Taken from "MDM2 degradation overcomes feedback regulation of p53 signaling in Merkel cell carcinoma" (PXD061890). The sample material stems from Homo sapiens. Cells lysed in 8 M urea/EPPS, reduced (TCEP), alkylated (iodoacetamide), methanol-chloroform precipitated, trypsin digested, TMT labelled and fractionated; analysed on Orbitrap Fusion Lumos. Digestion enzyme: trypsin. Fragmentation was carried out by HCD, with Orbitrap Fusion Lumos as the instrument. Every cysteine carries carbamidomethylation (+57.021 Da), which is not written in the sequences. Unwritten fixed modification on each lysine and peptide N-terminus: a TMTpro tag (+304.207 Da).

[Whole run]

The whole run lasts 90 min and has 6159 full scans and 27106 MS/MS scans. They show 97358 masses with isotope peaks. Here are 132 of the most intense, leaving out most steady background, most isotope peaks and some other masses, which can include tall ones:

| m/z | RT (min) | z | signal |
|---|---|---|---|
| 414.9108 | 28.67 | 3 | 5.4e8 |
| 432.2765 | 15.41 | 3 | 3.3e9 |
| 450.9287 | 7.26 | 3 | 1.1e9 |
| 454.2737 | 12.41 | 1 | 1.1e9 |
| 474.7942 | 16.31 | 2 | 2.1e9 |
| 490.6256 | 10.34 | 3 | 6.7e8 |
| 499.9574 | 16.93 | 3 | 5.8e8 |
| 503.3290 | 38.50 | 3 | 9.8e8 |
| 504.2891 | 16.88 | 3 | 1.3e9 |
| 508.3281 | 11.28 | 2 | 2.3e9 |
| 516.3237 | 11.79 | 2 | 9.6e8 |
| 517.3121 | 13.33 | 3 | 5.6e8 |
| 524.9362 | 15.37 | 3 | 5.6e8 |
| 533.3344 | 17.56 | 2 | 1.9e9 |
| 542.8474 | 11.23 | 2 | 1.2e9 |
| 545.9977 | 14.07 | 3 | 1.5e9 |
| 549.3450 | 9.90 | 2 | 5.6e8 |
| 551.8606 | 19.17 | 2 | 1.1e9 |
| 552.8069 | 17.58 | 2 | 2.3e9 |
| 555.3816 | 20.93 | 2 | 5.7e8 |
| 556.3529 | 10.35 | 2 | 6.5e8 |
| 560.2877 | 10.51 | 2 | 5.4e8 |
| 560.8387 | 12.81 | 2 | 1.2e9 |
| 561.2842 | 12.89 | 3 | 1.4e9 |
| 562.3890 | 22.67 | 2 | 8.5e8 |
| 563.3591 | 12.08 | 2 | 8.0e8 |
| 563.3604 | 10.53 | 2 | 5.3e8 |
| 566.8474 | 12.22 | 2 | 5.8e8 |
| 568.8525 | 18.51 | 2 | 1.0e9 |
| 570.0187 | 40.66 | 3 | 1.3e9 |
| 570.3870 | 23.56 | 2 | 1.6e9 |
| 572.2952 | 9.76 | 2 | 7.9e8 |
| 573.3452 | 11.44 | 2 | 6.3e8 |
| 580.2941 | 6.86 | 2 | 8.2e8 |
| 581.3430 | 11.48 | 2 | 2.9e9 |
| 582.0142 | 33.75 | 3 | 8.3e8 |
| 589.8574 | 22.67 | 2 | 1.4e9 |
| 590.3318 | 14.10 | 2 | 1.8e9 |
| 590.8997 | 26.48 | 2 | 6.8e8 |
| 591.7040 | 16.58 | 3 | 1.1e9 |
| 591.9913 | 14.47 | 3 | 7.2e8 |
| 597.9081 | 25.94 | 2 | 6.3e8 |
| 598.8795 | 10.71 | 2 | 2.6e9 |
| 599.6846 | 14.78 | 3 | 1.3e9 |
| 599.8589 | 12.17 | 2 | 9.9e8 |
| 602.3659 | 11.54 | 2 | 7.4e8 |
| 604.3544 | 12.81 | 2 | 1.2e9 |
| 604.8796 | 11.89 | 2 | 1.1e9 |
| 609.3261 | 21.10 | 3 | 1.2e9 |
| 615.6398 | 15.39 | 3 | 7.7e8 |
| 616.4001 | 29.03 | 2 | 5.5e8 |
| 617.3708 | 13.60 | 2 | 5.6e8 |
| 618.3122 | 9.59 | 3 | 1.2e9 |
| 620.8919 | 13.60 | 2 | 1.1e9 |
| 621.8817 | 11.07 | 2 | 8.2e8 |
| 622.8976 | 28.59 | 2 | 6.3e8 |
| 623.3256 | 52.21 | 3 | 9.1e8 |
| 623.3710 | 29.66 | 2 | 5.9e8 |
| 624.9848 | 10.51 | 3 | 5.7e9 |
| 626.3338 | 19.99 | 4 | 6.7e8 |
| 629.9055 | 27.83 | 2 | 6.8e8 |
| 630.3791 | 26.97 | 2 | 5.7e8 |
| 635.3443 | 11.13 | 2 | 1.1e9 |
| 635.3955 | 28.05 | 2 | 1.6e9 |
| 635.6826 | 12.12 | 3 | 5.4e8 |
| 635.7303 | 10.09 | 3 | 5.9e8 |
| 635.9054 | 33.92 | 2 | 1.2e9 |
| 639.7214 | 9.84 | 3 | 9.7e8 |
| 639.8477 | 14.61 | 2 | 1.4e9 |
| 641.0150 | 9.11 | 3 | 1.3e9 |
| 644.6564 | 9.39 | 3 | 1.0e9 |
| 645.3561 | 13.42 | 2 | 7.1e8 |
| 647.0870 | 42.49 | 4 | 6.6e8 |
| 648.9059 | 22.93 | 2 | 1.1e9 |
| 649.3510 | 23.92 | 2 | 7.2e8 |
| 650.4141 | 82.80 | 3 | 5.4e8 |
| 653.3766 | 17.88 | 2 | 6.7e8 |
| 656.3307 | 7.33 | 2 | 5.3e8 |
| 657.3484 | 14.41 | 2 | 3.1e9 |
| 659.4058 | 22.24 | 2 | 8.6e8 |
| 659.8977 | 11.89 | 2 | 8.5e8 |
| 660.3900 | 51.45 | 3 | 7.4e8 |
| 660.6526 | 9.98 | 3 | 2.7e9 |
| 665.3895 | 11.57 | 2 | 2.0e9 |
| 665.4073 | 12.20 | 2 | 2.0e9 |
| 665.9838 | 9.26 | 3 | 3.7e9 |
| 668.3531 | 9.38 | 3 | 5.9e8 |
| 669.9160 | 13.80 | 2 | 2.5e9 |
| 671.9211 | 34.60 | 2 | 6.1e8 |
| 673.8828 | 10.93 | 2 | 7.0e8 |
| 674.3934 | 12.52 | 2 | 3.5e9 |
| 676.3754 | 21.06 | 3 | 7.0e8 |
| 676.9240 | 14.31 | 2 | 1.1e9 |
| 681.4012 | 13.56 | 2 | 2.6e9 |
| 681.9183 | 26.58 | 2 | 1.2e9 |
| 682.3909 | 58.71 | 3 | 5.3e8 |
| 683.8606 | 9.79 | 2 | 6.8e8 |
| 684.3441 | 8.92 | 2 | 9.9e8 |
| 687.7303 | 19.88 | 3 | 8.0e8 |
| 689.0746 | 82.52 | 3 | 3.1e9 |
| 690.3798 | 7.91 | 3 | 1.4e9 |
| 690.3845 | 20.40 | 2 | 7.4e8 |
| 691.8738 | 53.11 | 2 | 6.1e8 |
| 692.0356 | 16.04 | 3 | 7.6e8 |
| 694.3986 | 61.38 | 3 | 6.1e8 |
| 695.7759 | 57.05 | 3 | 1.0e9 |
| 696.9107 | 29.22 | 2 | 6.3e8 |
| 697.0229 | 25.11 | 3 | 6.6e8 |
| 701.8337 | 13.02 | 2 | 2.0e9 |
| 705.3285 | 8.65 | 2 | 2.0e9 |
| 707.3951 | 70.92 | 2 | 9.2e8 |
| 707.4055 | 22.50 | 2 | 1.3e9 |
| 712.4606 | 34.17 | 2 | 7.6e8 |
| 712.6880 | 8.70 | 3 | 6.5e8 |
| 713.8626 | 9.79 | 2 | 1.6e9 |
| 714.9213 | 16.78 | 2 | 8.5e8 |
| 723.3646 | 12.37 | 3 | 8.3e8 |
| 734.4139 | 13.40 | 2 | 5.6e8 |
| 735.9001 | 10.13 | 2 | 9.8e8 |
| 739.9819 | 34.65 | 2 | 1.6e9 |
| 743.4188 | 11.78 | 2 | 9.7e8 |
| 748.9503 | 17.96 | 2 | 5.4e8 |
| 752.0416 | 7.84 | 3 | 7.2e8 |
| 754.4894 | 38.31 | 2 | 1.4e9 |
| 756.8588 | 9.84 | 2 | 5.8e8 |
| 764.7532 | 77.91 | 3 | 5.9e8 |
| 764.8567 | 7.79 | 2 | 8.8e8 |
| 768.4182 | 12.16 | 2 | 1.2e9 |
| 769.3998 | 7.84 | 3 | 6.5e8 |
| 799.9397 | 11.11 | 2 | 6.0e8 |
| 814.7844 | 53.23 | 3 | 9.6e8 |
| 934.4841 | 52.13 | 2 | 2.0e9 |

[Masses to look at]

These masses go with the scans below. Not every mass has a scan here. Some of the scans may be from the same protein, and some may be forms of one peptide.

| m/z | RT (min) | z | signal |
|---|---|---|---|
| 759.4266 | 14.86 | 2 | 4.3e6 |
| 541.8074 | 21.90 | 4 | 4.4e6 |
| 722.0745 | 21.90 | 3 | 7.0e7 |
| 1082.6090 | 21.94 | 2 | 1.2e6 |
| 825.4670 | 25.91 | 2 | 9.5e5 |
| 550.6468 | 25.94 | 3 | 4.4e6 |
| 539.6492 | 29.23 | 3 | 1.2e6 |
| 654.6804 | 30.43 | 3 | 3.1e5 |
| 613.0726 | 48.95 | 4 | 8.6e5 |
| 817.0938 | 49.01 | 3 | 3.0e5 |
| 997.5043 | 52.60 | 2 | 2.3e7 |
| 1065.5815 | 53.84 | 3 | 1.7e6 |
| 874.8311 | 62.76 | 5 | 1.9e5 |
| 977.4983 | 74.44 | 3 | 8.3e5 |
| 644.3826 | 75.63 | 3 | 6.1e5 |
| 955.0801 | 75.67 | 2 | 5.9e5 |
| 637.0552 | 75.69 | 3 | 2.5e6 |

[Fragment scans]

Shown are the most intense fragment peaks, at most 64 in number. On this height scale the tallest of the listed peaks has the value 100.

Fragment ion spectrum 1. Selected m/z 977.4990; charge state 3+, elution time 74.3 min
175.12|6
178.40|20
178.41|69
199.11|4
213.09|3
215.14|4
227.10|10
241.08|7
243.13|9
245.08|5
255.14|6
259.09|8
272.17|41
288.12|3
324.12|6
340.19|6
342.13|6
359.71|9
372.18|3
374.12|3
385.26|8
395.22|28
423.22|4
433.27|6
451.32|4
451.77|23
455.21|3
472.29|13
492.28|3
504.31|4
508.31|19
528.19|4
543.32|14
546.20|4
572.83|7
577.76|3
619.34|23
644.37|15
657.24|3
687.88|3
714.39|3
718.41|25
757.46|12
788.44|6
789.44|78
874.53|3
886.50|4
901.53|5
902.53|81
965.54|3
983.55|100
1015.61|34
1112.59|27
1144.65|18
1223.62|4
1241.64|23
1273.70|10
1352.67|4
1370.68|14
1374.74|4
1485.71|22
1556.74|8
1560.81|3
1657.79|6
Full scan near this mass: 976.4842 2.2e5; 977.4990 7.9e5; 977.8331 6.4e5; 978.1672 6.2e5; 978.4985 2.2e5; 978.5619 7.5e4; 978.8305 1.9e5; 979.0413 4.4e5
Assigned peaks: y1 +R (175.12), y2 +P (272.17), y3 +L (385.26), y4 +S (472.29), y5 +A (543.32), y6 +T (644.37), y7 +L (757.46), y8 +E (886.50), y9 +P (983.55), y9^2+ (492.28), y10 +E (1112.59), y11 +E (1241.64), y12 +E (1370.68), y13 +D (1485.71), y14 +A (1556.74), y15 +T (1657.79), b1 +Q (433.27), b2 +A (504.31), b3 +D (619.34), b4 +V (718.41), b5 +A (789.44), b6 +L (902.53), b7 +L (1015.61), b8 +E (1144.65), b9 +E (1273.70), b10 +T (1374.74), b12 +AD (1560.81), y2-NH3 (255.14), y9-H2O (965.54), y11-H2O (1223.62), y12-H2O (1352.67), a6 (874.53), int EP-CO (199.11), int LT (215.14), int EP (227.10), int EE-H2O (241.08), int LE (243.13), int DE (245.08), int EE (259.09), int TAD (288.12), int PEL (340.19), int LEE (372.18), int DEE (374.12)
ID: QADVALLEETADEEEPELTASLPR (almost certain, 99%)
From: E3 ubiquitin-protein ligase TRIM32 (TRIM32, Q13049)

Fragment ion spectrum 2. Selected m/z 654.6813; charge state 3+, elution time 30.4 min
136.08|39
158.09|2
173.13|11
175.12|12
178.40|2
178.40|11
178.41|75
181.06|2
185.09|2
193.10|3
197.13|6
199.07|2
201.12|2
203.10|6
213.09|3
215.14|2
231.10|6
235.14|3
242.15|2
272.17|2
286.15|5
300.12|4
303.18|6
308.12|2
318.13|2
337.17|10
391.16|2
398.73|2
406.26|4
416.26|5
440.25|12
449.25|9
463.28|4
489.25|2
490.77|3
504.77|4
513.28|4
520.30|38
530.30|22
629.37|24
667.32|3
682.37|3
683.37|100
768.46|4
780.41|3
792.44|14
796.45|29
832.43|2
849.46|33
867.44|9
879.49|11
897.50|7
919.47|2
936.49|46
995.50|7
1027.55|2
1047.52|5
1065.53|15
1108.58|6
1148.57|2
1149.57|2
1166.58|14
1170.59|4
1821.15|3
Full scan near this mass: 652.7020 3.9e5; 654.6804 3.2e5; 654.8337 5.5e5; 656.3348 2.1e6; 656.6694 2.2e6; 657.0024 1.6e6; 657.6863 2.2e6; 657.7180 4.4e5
Assigned peaks: y1 +R (175.12), y2 +Q (303.18), y3 +L (416.26), y4 +N (530.30), y5 +V (629.37), y6 +Y (792.44), y7 +G (849.46), y8 +S (936.49), y9 +E (1065.53), y10 +T (1166.58), b1 +T (406.26), b2 +G (463.28), b3 +G (520.30), b4 +Y (683.37), b5 +L (796.45), b6 +T (897.50), b9 +ESG (1170.59), y1-NH3 (158.09), y2-NH3 (286.15), y4-NH3 (513.28), y7-NH3 (832.43), y8-NH3 (919.47), y9-H2O (1047.52), y10-H2O (1148.57), b6-H2O (879.49), a5 (768.46), int LT-H2O (197.13), int TE-CO (203.10), int TE-H2O (213.09), int LT (215.14), int TE (231.10), int LQ (242.15), int TES-H2O (300.12), int SGY (308.12), int TES (318.13), imm Y (136.08), y10-H2O isotope (1149.57)
ID: TGGYLTESGYVNLQR (almost certain, 99%)
From: 5'-3' exoribonuclease 2 (XRN2, Q9H0D6)

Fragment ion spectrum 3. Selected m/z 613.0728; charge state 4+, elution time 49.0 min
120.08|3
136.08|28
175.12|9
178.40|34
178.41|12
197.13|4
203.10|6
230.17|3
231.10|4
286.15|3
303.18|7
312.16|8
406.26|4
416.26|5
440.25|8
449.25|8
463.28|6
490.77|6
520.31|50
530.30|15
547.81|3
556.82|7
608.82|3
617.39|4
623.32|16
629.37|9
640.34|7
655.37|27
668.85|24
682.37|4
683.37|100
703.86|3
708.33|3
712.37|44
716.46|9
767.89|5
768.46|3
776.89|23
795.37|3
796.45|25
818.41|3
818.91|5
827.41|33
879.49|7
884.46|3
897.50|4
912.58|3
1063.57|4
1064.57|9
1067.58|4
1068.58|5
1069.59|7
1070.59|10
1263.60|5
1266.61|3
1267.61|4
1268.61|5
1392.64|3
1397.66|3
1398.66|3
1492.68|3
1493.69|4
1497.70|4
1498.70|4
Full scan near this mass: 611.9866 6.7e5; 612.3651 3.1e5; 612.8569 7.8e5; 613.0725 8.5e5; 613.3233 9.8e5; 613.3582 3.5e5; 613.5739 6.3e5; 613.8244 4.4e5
Against scan 2, the neutral mass is about 487.24 Da heavier. Recurring here: scan 2's b1, b2, b3, b4, b5 and b6.
Assigned peaks: y10^2+ (640.34), y11^2+ +G (668.85), y12^2+ +S (712.37), y13^2+ +E (776.89), y14^2+ +T (827.41), b1 +T (406.26), b2 +G (463.28), b3 +G (520.31), b4 +Y (683.37), b5 +L (796.45), b6 +T (897.50), y12-NH3^2+ (703.86), y13-H2O^2+ (767.89), y14-H2O^2+ (818.41), y14-NH3^2+ (818.91), b6-H2O (879.49), a4 (655.37), a5 (768.46), prec-NH3^4+ (608.82), int TE-CO (203.10), int TE (231.10), imm Y (136.08)
ID: TGGYLTESGYVNLQRVQM(+15.99)I (almost certain, 99%)
From: 5'-3' exoribonuclease 2 (XRN2, Q9H0D6)

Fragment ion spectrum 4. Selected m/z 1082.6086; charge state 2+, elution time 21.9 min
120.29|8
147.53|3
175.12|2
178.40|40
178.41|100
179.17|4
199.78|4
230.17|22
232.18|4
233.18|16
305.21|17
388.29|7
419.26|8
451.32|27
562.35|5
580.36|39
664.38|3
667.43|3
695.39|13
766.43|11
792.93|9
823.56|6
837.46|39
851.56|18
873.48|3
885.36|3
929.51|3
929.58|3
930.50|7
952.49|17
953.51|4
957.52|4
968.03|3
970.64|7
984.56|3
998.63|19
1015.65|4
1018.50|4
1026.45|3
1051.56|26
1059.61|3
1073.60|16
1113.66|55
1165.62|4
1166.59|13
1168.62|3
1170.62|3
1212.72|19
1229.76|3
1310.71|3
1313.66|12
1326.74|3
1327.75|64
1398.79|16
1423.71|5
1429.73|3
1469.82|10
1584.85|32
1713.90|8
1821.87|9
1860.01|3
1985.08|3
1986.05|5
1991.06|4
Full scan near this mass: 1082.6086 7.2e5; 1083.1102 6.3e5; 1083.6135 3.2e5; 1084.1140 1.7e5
Assigned peaks: y1 +K (451.32), y2 +E (580.36), y3 +D (695.39), y4 +A (766.43), y5 +A (837.46), y6 +D (952.49), y7 +V (1051.56), y8 +D (1166.59), y9 +F (1313.66), y10^2+ +K (873.48), b1 +N (419.26), b2 +K (851.56), b3 +F (998.63), b4 +D (1113.66), b5 +V (1212.72), b6 +D (1327.75), b6^2+ (664.38), b7 +A (1398.79), b8 +A (1469.82), b9 +D (1584.85), b9^2+ (792.93), b10 +E (1713.90), y2-H2O (562.35), b6-NH3 (1310.71), a2 (823.56), a3 (970.64), prec-H2O^2+ (1073.60), cleaved tag (305.21)
ID: NKFDVDAADEK (almost certain, 99%)
From: 5'-3' exoribonuclease 2 (XRN2, Q9H0D6)

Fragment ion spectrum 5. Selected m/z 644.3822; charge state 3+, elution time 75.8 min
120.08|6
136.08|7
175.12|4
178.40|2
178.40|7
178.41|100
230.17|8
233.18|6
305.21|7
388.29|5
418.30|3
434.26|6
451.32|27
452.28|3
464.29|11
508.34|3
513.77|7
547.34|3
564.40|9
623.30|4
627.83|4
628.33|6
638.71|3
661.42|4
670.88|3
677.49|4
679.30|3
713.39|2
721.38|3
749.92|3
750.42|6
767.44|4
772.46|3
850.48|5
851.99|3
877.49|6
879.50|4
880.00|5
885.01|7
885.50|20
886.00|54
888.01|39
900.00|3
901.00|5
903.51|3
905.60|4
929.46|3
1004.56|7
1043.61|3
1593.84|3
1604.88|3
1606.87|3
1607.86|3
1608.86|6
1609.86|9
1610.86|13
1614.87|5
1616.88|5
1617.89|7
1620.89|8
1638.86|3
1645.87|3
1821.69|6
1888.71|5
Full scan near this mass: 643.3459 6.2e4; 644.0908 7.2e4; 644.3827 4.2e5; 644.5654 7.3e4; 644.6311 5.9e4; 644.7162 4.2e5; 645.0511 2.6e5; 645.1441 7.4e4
Assigned peaks: y1 +K (451.32), y2 +L (564.40), y3 +L (677.49), y5^2+ +VE(+21.98) (464.29), b1 +E (434.26), b2 +L (547.34), b6 (1004.56), cleaved tag (305.21)
ID: ELTLQDVELLK plus a sodium ion in place of a proton (+21.982 Da), site not determined (about even, 40%)
From: E3 ubiquitin-protein ligase TRIM32 (TRIM32, Q13049), if the peptide is right

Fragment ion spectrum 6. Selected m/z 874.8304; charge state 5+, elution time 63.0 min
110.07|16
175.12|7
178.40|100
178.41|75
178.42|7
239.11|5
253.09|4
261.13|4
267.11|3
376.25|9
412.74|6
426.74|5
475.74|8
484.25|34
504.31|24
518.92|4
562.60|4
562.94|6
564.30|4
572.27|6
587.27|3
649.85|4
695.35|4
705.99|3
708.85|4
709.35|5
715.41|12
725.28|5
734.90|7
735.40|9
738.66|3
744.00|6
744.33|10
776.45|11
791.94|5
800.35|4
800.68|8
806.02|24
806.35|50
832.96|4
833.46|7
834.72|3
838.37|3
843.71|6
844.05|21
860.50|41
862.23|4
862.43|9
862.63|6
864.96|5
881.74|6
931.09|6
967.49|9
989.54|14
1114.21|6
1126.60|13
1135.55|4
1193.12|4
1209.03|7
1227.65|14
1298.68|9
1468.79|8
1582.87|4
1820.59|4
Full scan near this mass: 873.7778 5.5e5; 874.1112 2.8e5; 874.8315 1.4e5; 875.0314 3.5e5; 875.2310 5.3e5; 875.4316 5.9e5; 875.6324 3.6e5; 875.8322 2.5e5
Assigned peaks: y1 +R (175.12), y7 (860.50), y8 +E (989.54), y9 +H (1126.60), y10 +T (1227.65), y11 +A (1298.68), y11^2+ (649.85), y13 +GL (1468.79), y13^2+ (734.90), y15^2+ +M(+15.99)L (864.96), b1 +A (376.25), b2 +Q (504.31), b4 +PN (715.41), b5^2+ +H (426.74), b6 +D (967.49), b6^2+ (484.25), b10^2+ (708.85), b17^3+ (744.00), b19^3+ +AD (806.02), b20^3+ +L (843.71), y15-CH4SO^2+ (832.96), b6-NH3^2+ (475.74), int PNTHH (587.27), imm H (110.07), b10^2+ isotope (709.35), y13^2+ isotope (735.40), b17^3+ isotope (744.33), b19^3+ isotope (806.35), y15-CH4SO^2+ isotope (833.46)
ID: AQPNHDPNTHHCLCGADADLIM(+15.99)LGLATHEPNFTIIR (highly likely, 90%)
From: 5'-3' exoribonuclease 2 (XRN2, Q9H0D6)

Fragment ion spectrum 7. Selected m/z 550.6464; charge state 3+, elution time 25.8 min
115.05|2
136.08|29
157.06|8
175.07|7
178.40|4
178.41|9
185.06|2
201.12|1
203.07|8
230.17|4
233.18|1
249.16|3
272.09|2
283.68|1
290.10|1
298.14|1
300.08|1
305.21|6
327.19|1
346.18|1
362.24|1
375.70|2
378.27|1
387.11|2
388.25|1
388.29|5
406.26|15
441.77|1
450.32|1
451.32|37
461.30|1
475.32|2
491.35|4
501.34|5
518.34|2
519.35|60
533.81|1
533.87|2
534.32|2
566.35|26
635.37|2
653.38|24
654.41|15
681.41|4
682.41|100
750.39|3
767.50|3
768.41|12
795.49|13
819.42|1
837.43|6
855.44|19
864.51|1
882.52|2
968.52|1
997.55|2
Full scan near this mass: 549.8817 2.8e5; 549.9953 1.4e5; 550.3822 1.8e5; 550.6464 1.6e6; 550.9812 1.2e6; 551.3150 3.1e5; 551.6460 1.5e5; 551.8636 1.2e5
Assigned peaks: y1 +K (451.32), y2 +D (566.35), y2^2+ (283.68), y3 +S (653.38), y3^2+ (327.19), y4 +D (768.41), y5 +S (855.44), y6 +I (968.52), b1 +T (406.26), b2 +L (519.35), b3 +Y (682.41), b4 +I (795.49), b5 +S (882.52), b6 +D (997.55), y3-H2O (635.37), y4-H2O (750.39), y4-H2O^2+ (375.70), y5-H2O (837.43), b2-H2O (501.34), b5-H2O (864.51), a1 (378.27), a2 (491.35), a3 (654.41), a4 (767.50), int SD-CO (175.07), int SD-H2O (185.06), int IS (201.12), int SD (203.07), int SDS-H2O (272.09), int SDS (290.10), imm Y (136.08), cleaved tag (305.21)
ID: TLYISDSDK (almost certain, 99%)
From: Recombining binding protein suppressor of hairless (RBPJ, Q06330)

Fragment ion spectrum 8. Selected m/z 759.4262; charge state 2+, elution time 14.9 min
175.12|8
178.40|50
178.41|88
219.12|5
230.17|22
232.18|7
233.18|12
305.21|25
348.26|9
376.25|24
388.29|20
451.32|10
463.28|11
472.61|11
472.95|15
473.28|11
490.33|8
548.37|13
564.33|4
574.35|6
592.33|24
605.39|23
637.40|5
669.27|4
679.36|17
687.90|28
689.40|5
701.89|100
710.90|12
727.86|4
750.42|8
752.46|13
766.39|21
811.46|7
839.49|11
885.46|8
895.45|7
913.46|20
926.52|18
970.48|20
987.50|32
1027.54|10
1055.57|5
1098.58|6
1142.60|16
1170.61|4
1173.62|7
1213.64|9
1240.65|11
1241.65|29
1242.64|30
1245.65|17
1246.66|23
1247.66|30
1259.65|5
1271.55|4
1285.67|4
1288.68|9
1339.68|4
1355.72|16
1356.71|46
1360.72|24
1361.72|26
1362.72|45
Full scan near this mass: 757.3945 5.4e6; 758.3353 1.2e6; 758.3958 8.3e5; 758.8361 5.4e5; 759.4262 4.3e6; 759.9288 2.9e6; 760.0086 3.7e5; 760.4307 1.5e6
Assigned peaks: y2 +KP (548.37), y3 +G (605.39), y4 +F (752.46), y5 +S (839.49), y6 +S (926.52), y7 +E (1055.57), y8 +S (1142.60), b1 +A (376.25), b2 +S (463.28), b3 +E (592.33), b4 +S (679.36), b5 +S (766.39), b6 +F (913.46), b7 +G (970.48), b8^2+ +K (701.89), b6-H2O (895.45), a1 (348.26), a3 (564.33), a6 (885.46), prec-H2O^2+ (750.42), int FGK (637.40), cleaved tag (305.21)
ID: ASESSFGKP (almost certain, 99%)
From: Lysine-specific demethylase 3A (KDM3A, Q9Y4C1)

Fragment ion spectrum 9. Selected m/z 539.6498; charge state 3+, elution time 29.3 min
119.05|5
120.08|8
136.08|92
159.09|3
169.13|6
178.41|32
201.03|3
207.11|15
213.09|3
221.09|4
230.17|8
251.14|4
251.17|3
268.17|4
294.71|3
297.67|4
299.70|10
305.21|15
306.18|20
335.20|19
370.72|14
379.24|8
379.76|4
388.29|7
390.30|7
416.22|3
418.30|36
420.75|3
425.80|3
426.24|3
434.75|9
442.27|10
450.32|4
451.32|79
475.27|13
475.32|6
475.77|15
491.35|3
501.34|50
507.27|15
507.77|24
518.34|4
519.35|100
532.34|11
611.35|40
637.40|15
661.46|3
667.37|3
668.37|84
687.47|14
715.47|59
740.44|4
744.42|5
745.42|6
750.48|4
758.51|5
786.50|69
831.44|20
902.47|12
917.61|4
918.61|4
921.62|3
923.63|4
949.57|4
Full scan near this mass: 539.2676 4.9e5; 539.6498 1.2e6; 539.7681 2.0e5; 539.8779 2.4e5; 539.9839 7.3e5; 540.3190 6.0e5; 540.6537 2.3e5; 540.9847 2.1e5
Assigned peaks: y1 +K (451.32), y2 +C (611.35), y2^2+ (306.18), y3 +G (668.37), y4 +Y (831.44), y4^2+ (416.22), y5 +A (902.47), b1 +L (418.30), b2 +T (519.35), b4 +PV (715.47), b5 +A (786.50), b6 +Y (949.57), y2-NH3^2+ (297.67), b2-H2O (501.34), a1 (390.30), a2 (491.35), a4 (687.47), a5 (758.51), int YG (221.09), int PVA (268.17), imm Y (136.08), cleaved tag (305.21)
ID: LTPVAYGCK (almost certain, 99%)
From: 6-phosphofructo-2-kinase/fructose-2,6-bisphosphatase 2 (PFKFB2, O60825) (or a close relative)

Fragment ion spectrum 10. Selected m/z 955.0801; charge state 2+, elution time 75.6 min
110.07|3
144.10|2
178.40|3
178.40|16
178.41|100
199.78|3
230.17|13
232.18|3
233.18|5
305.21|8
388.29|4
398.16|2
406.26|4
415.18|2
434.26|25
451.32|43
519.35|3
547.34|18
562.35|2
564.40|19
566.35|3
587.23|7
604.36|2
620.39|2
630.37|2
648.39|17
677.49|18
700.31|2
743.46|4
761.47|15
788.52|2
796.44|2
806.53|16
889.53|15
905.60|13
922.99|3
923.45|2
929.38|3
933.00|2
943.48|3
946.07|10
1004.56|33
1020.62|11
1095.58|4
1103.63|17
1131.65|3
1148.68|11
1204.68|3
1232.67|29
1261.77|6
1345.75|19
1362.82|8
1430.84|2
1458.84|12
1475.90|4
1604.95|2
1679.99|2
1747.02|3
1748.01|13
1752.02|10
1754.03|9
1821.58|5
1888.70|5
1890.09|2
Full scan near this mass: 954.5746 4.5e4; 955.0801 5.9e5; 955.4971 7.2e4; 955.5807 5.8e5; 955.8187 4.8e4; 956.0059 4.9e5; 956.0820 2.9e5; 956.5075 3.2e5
Assigned peaks: y1 +K (451.32), y2 +L (564.40), y3 +L (677.49), y4 +E (806.53), y5 +V (905.60), y6 +D (1020.62), y7 +Q (1148.68), y8 +L (1261.77), y9 +T (1362.82), y10 +L (1475.90), b1 +E (434.26), b2 +L (547.34), b3 +T (648.39), b4 +L (761.47), b5 +Q (889.53), b6 +D (1004.56), b7 +V (1103.63), b8 +E (1232.67), b9 +L (1345.75), b10 +L (1458.84), y4-H2O (788.52), y7-NH3 (1131.65), b3-H2O (630.37), b4-H2O (743.46), a1 (406.26), a2 (519.35), a3 (620.39), a8 (1204.68), a10 (1430.84), prec-H2O^2+ (946.07), cleaved tag (305.21)
ID: ELTLQDVELLK (almost certain, 99%)
From: E3 ubiquitin-protein ligase TRIM32 (TRIM32, Q13049)

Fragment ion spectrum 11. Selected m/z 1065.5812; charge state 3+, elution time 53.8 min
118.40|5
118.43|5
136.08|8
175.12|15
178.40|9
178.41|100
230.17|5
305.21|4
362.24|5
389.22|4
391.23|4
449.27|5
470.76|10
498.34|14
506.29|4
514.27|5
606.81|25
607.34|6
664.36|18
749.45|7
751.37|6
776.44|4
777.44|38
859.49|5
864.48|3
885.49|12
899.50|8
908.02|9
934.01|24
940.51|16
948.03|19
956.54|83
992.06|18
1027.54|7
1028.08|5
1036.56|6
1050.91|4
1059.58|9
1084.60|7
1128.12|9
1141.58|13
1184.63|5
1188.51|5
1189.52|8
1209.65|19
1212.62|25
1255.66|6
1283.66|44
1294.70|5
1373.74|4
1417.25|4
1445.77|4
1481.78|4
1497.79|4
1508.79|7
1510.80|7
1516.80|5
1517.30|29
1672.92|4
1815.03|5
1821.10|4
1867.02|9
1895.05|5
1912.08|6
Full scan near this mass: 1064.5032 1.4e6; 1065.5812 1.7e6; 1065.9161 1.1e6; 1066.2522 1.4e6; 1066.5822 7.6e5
Assigned peaks: y1 +R (175.12), y4 +PLL (498.34), y14^2+ (859.49), y15 +P (1815.03), y15^2+ (908.02), y16 +P (1912.08), y16^2+ (956.54), y17^2+ +A (992.06), y19^2+ +NA (1084.60), y20^2+ +S (1128.12), y21^2+ +Y (1209.65), y23^2+ +GI (1294.70), y25^2+ +GT (1373.74), y26^2+ +S (1417.25), b1 +G (362.24), b2 +S (449.27), b3 +G (506.29), b4 +T (607.34), b5 +G (664.36), b6 +I (777.44), b7 +Y (940.51), b8 +S (1027.54), b9 +N (1141.58), b10 +A (1212.62), b11 +A (1283.66), b26^2+ (1510.80), y15-NH3^2+ (899.50), y16-NH3 (1895.05), y16-NH3^2+ (948.03), a6 (749.45), a10 (1184.63), a11 (1255.66), prec-H2O^3+ (1059.58), int PPPV (391.23), imm Y (136.08), cleaved tag (305.21)
ID: GSGTGIYSNAAPPPVTYQGNLYR(+28.03)PLLR (more likely than not, 75%)
From: 5'-3' exoribonuclease 2 (XRN2, Q9H0D6), if the peptide is right

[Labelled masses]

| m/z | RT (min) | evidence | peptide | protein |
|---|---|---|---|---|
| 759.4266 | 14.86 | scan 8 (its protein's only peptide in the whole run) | ASESSFGKP | KDM3A (rests on one peptide) |
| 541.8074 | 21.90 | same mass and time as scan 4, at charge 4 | NKFDVDAADEK | XRN2 |
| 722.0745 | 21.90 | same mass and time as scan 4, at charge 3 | NKFDVDAADEK | XRN2 |
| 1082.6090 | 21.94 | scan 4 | NKFDVDAADEK | XRN2 |
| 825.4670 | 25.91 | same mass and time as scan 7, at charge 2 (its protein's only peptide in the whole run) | TLYISDSDK | RBPJ (rests on one peptide) |
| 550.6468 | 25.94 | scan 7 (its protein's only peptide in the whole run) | TLYISDSDK | RBPJ (rests on one peptide) |
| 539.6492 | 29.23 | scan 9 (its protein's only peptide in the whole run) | LTPVAYGCK | PFKFB2 (or a close relative) (rests on one peptide) |
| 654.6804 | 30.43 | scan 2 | TGGYLTESGYVNLQR | XRN2 |
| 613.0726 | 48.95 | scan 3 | TGGYLTESGYVNLQRVQM(+15.99)I | XRN2 |
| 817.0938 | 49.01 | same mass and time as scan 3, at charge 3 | TGGYLTESGYVNLQRVQM(+15.99)I | XRN2 |
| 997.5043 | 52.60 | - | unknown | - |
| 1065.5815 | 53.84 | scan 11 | GSGTGIYSNAAPPPVTYQGNLYR(+28.03)PLLR (uncertain) | XRN2, if the peptide is right |
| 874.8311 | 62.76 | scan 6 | AQPNHDPNTHHCLCGADADLIM(+15.99)LGLATHEPNFTIIR | XRN2 |
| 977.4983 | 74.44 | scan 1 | QADVALLEETADEEEPELTASLPR | TRIM32 |
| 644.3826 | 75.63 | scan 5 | ELTLQDVELLK and a sodium ion in place of a proton (+21.982 Da), position not fixed by the fragments (only a guess) | TRIM32, if the peptide is right |
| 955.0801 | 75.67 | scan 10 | ELTLQDVELLK | TRIM32 |
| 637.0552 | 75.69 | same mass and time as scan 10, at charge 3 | ELTLQDVELLK | TRIM32 |

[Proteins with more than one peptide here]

- Scans 1 and 10: 2 peptides of E3 ubiquitin-protein ligase TRIM32 (TRIM32, Q13049). These scans cover residues 248-282 of its 653 residues. Scan 5 may belong here too.
- Scans 2, 3, 4 and 6: 4 peptides of 5'-3' exoribonuclease 2 (XRN2, Q9H0D6). These scans cover residues 217-252, 374-392 and 523-533 of its 950 residues. Scan 11 may belong here too.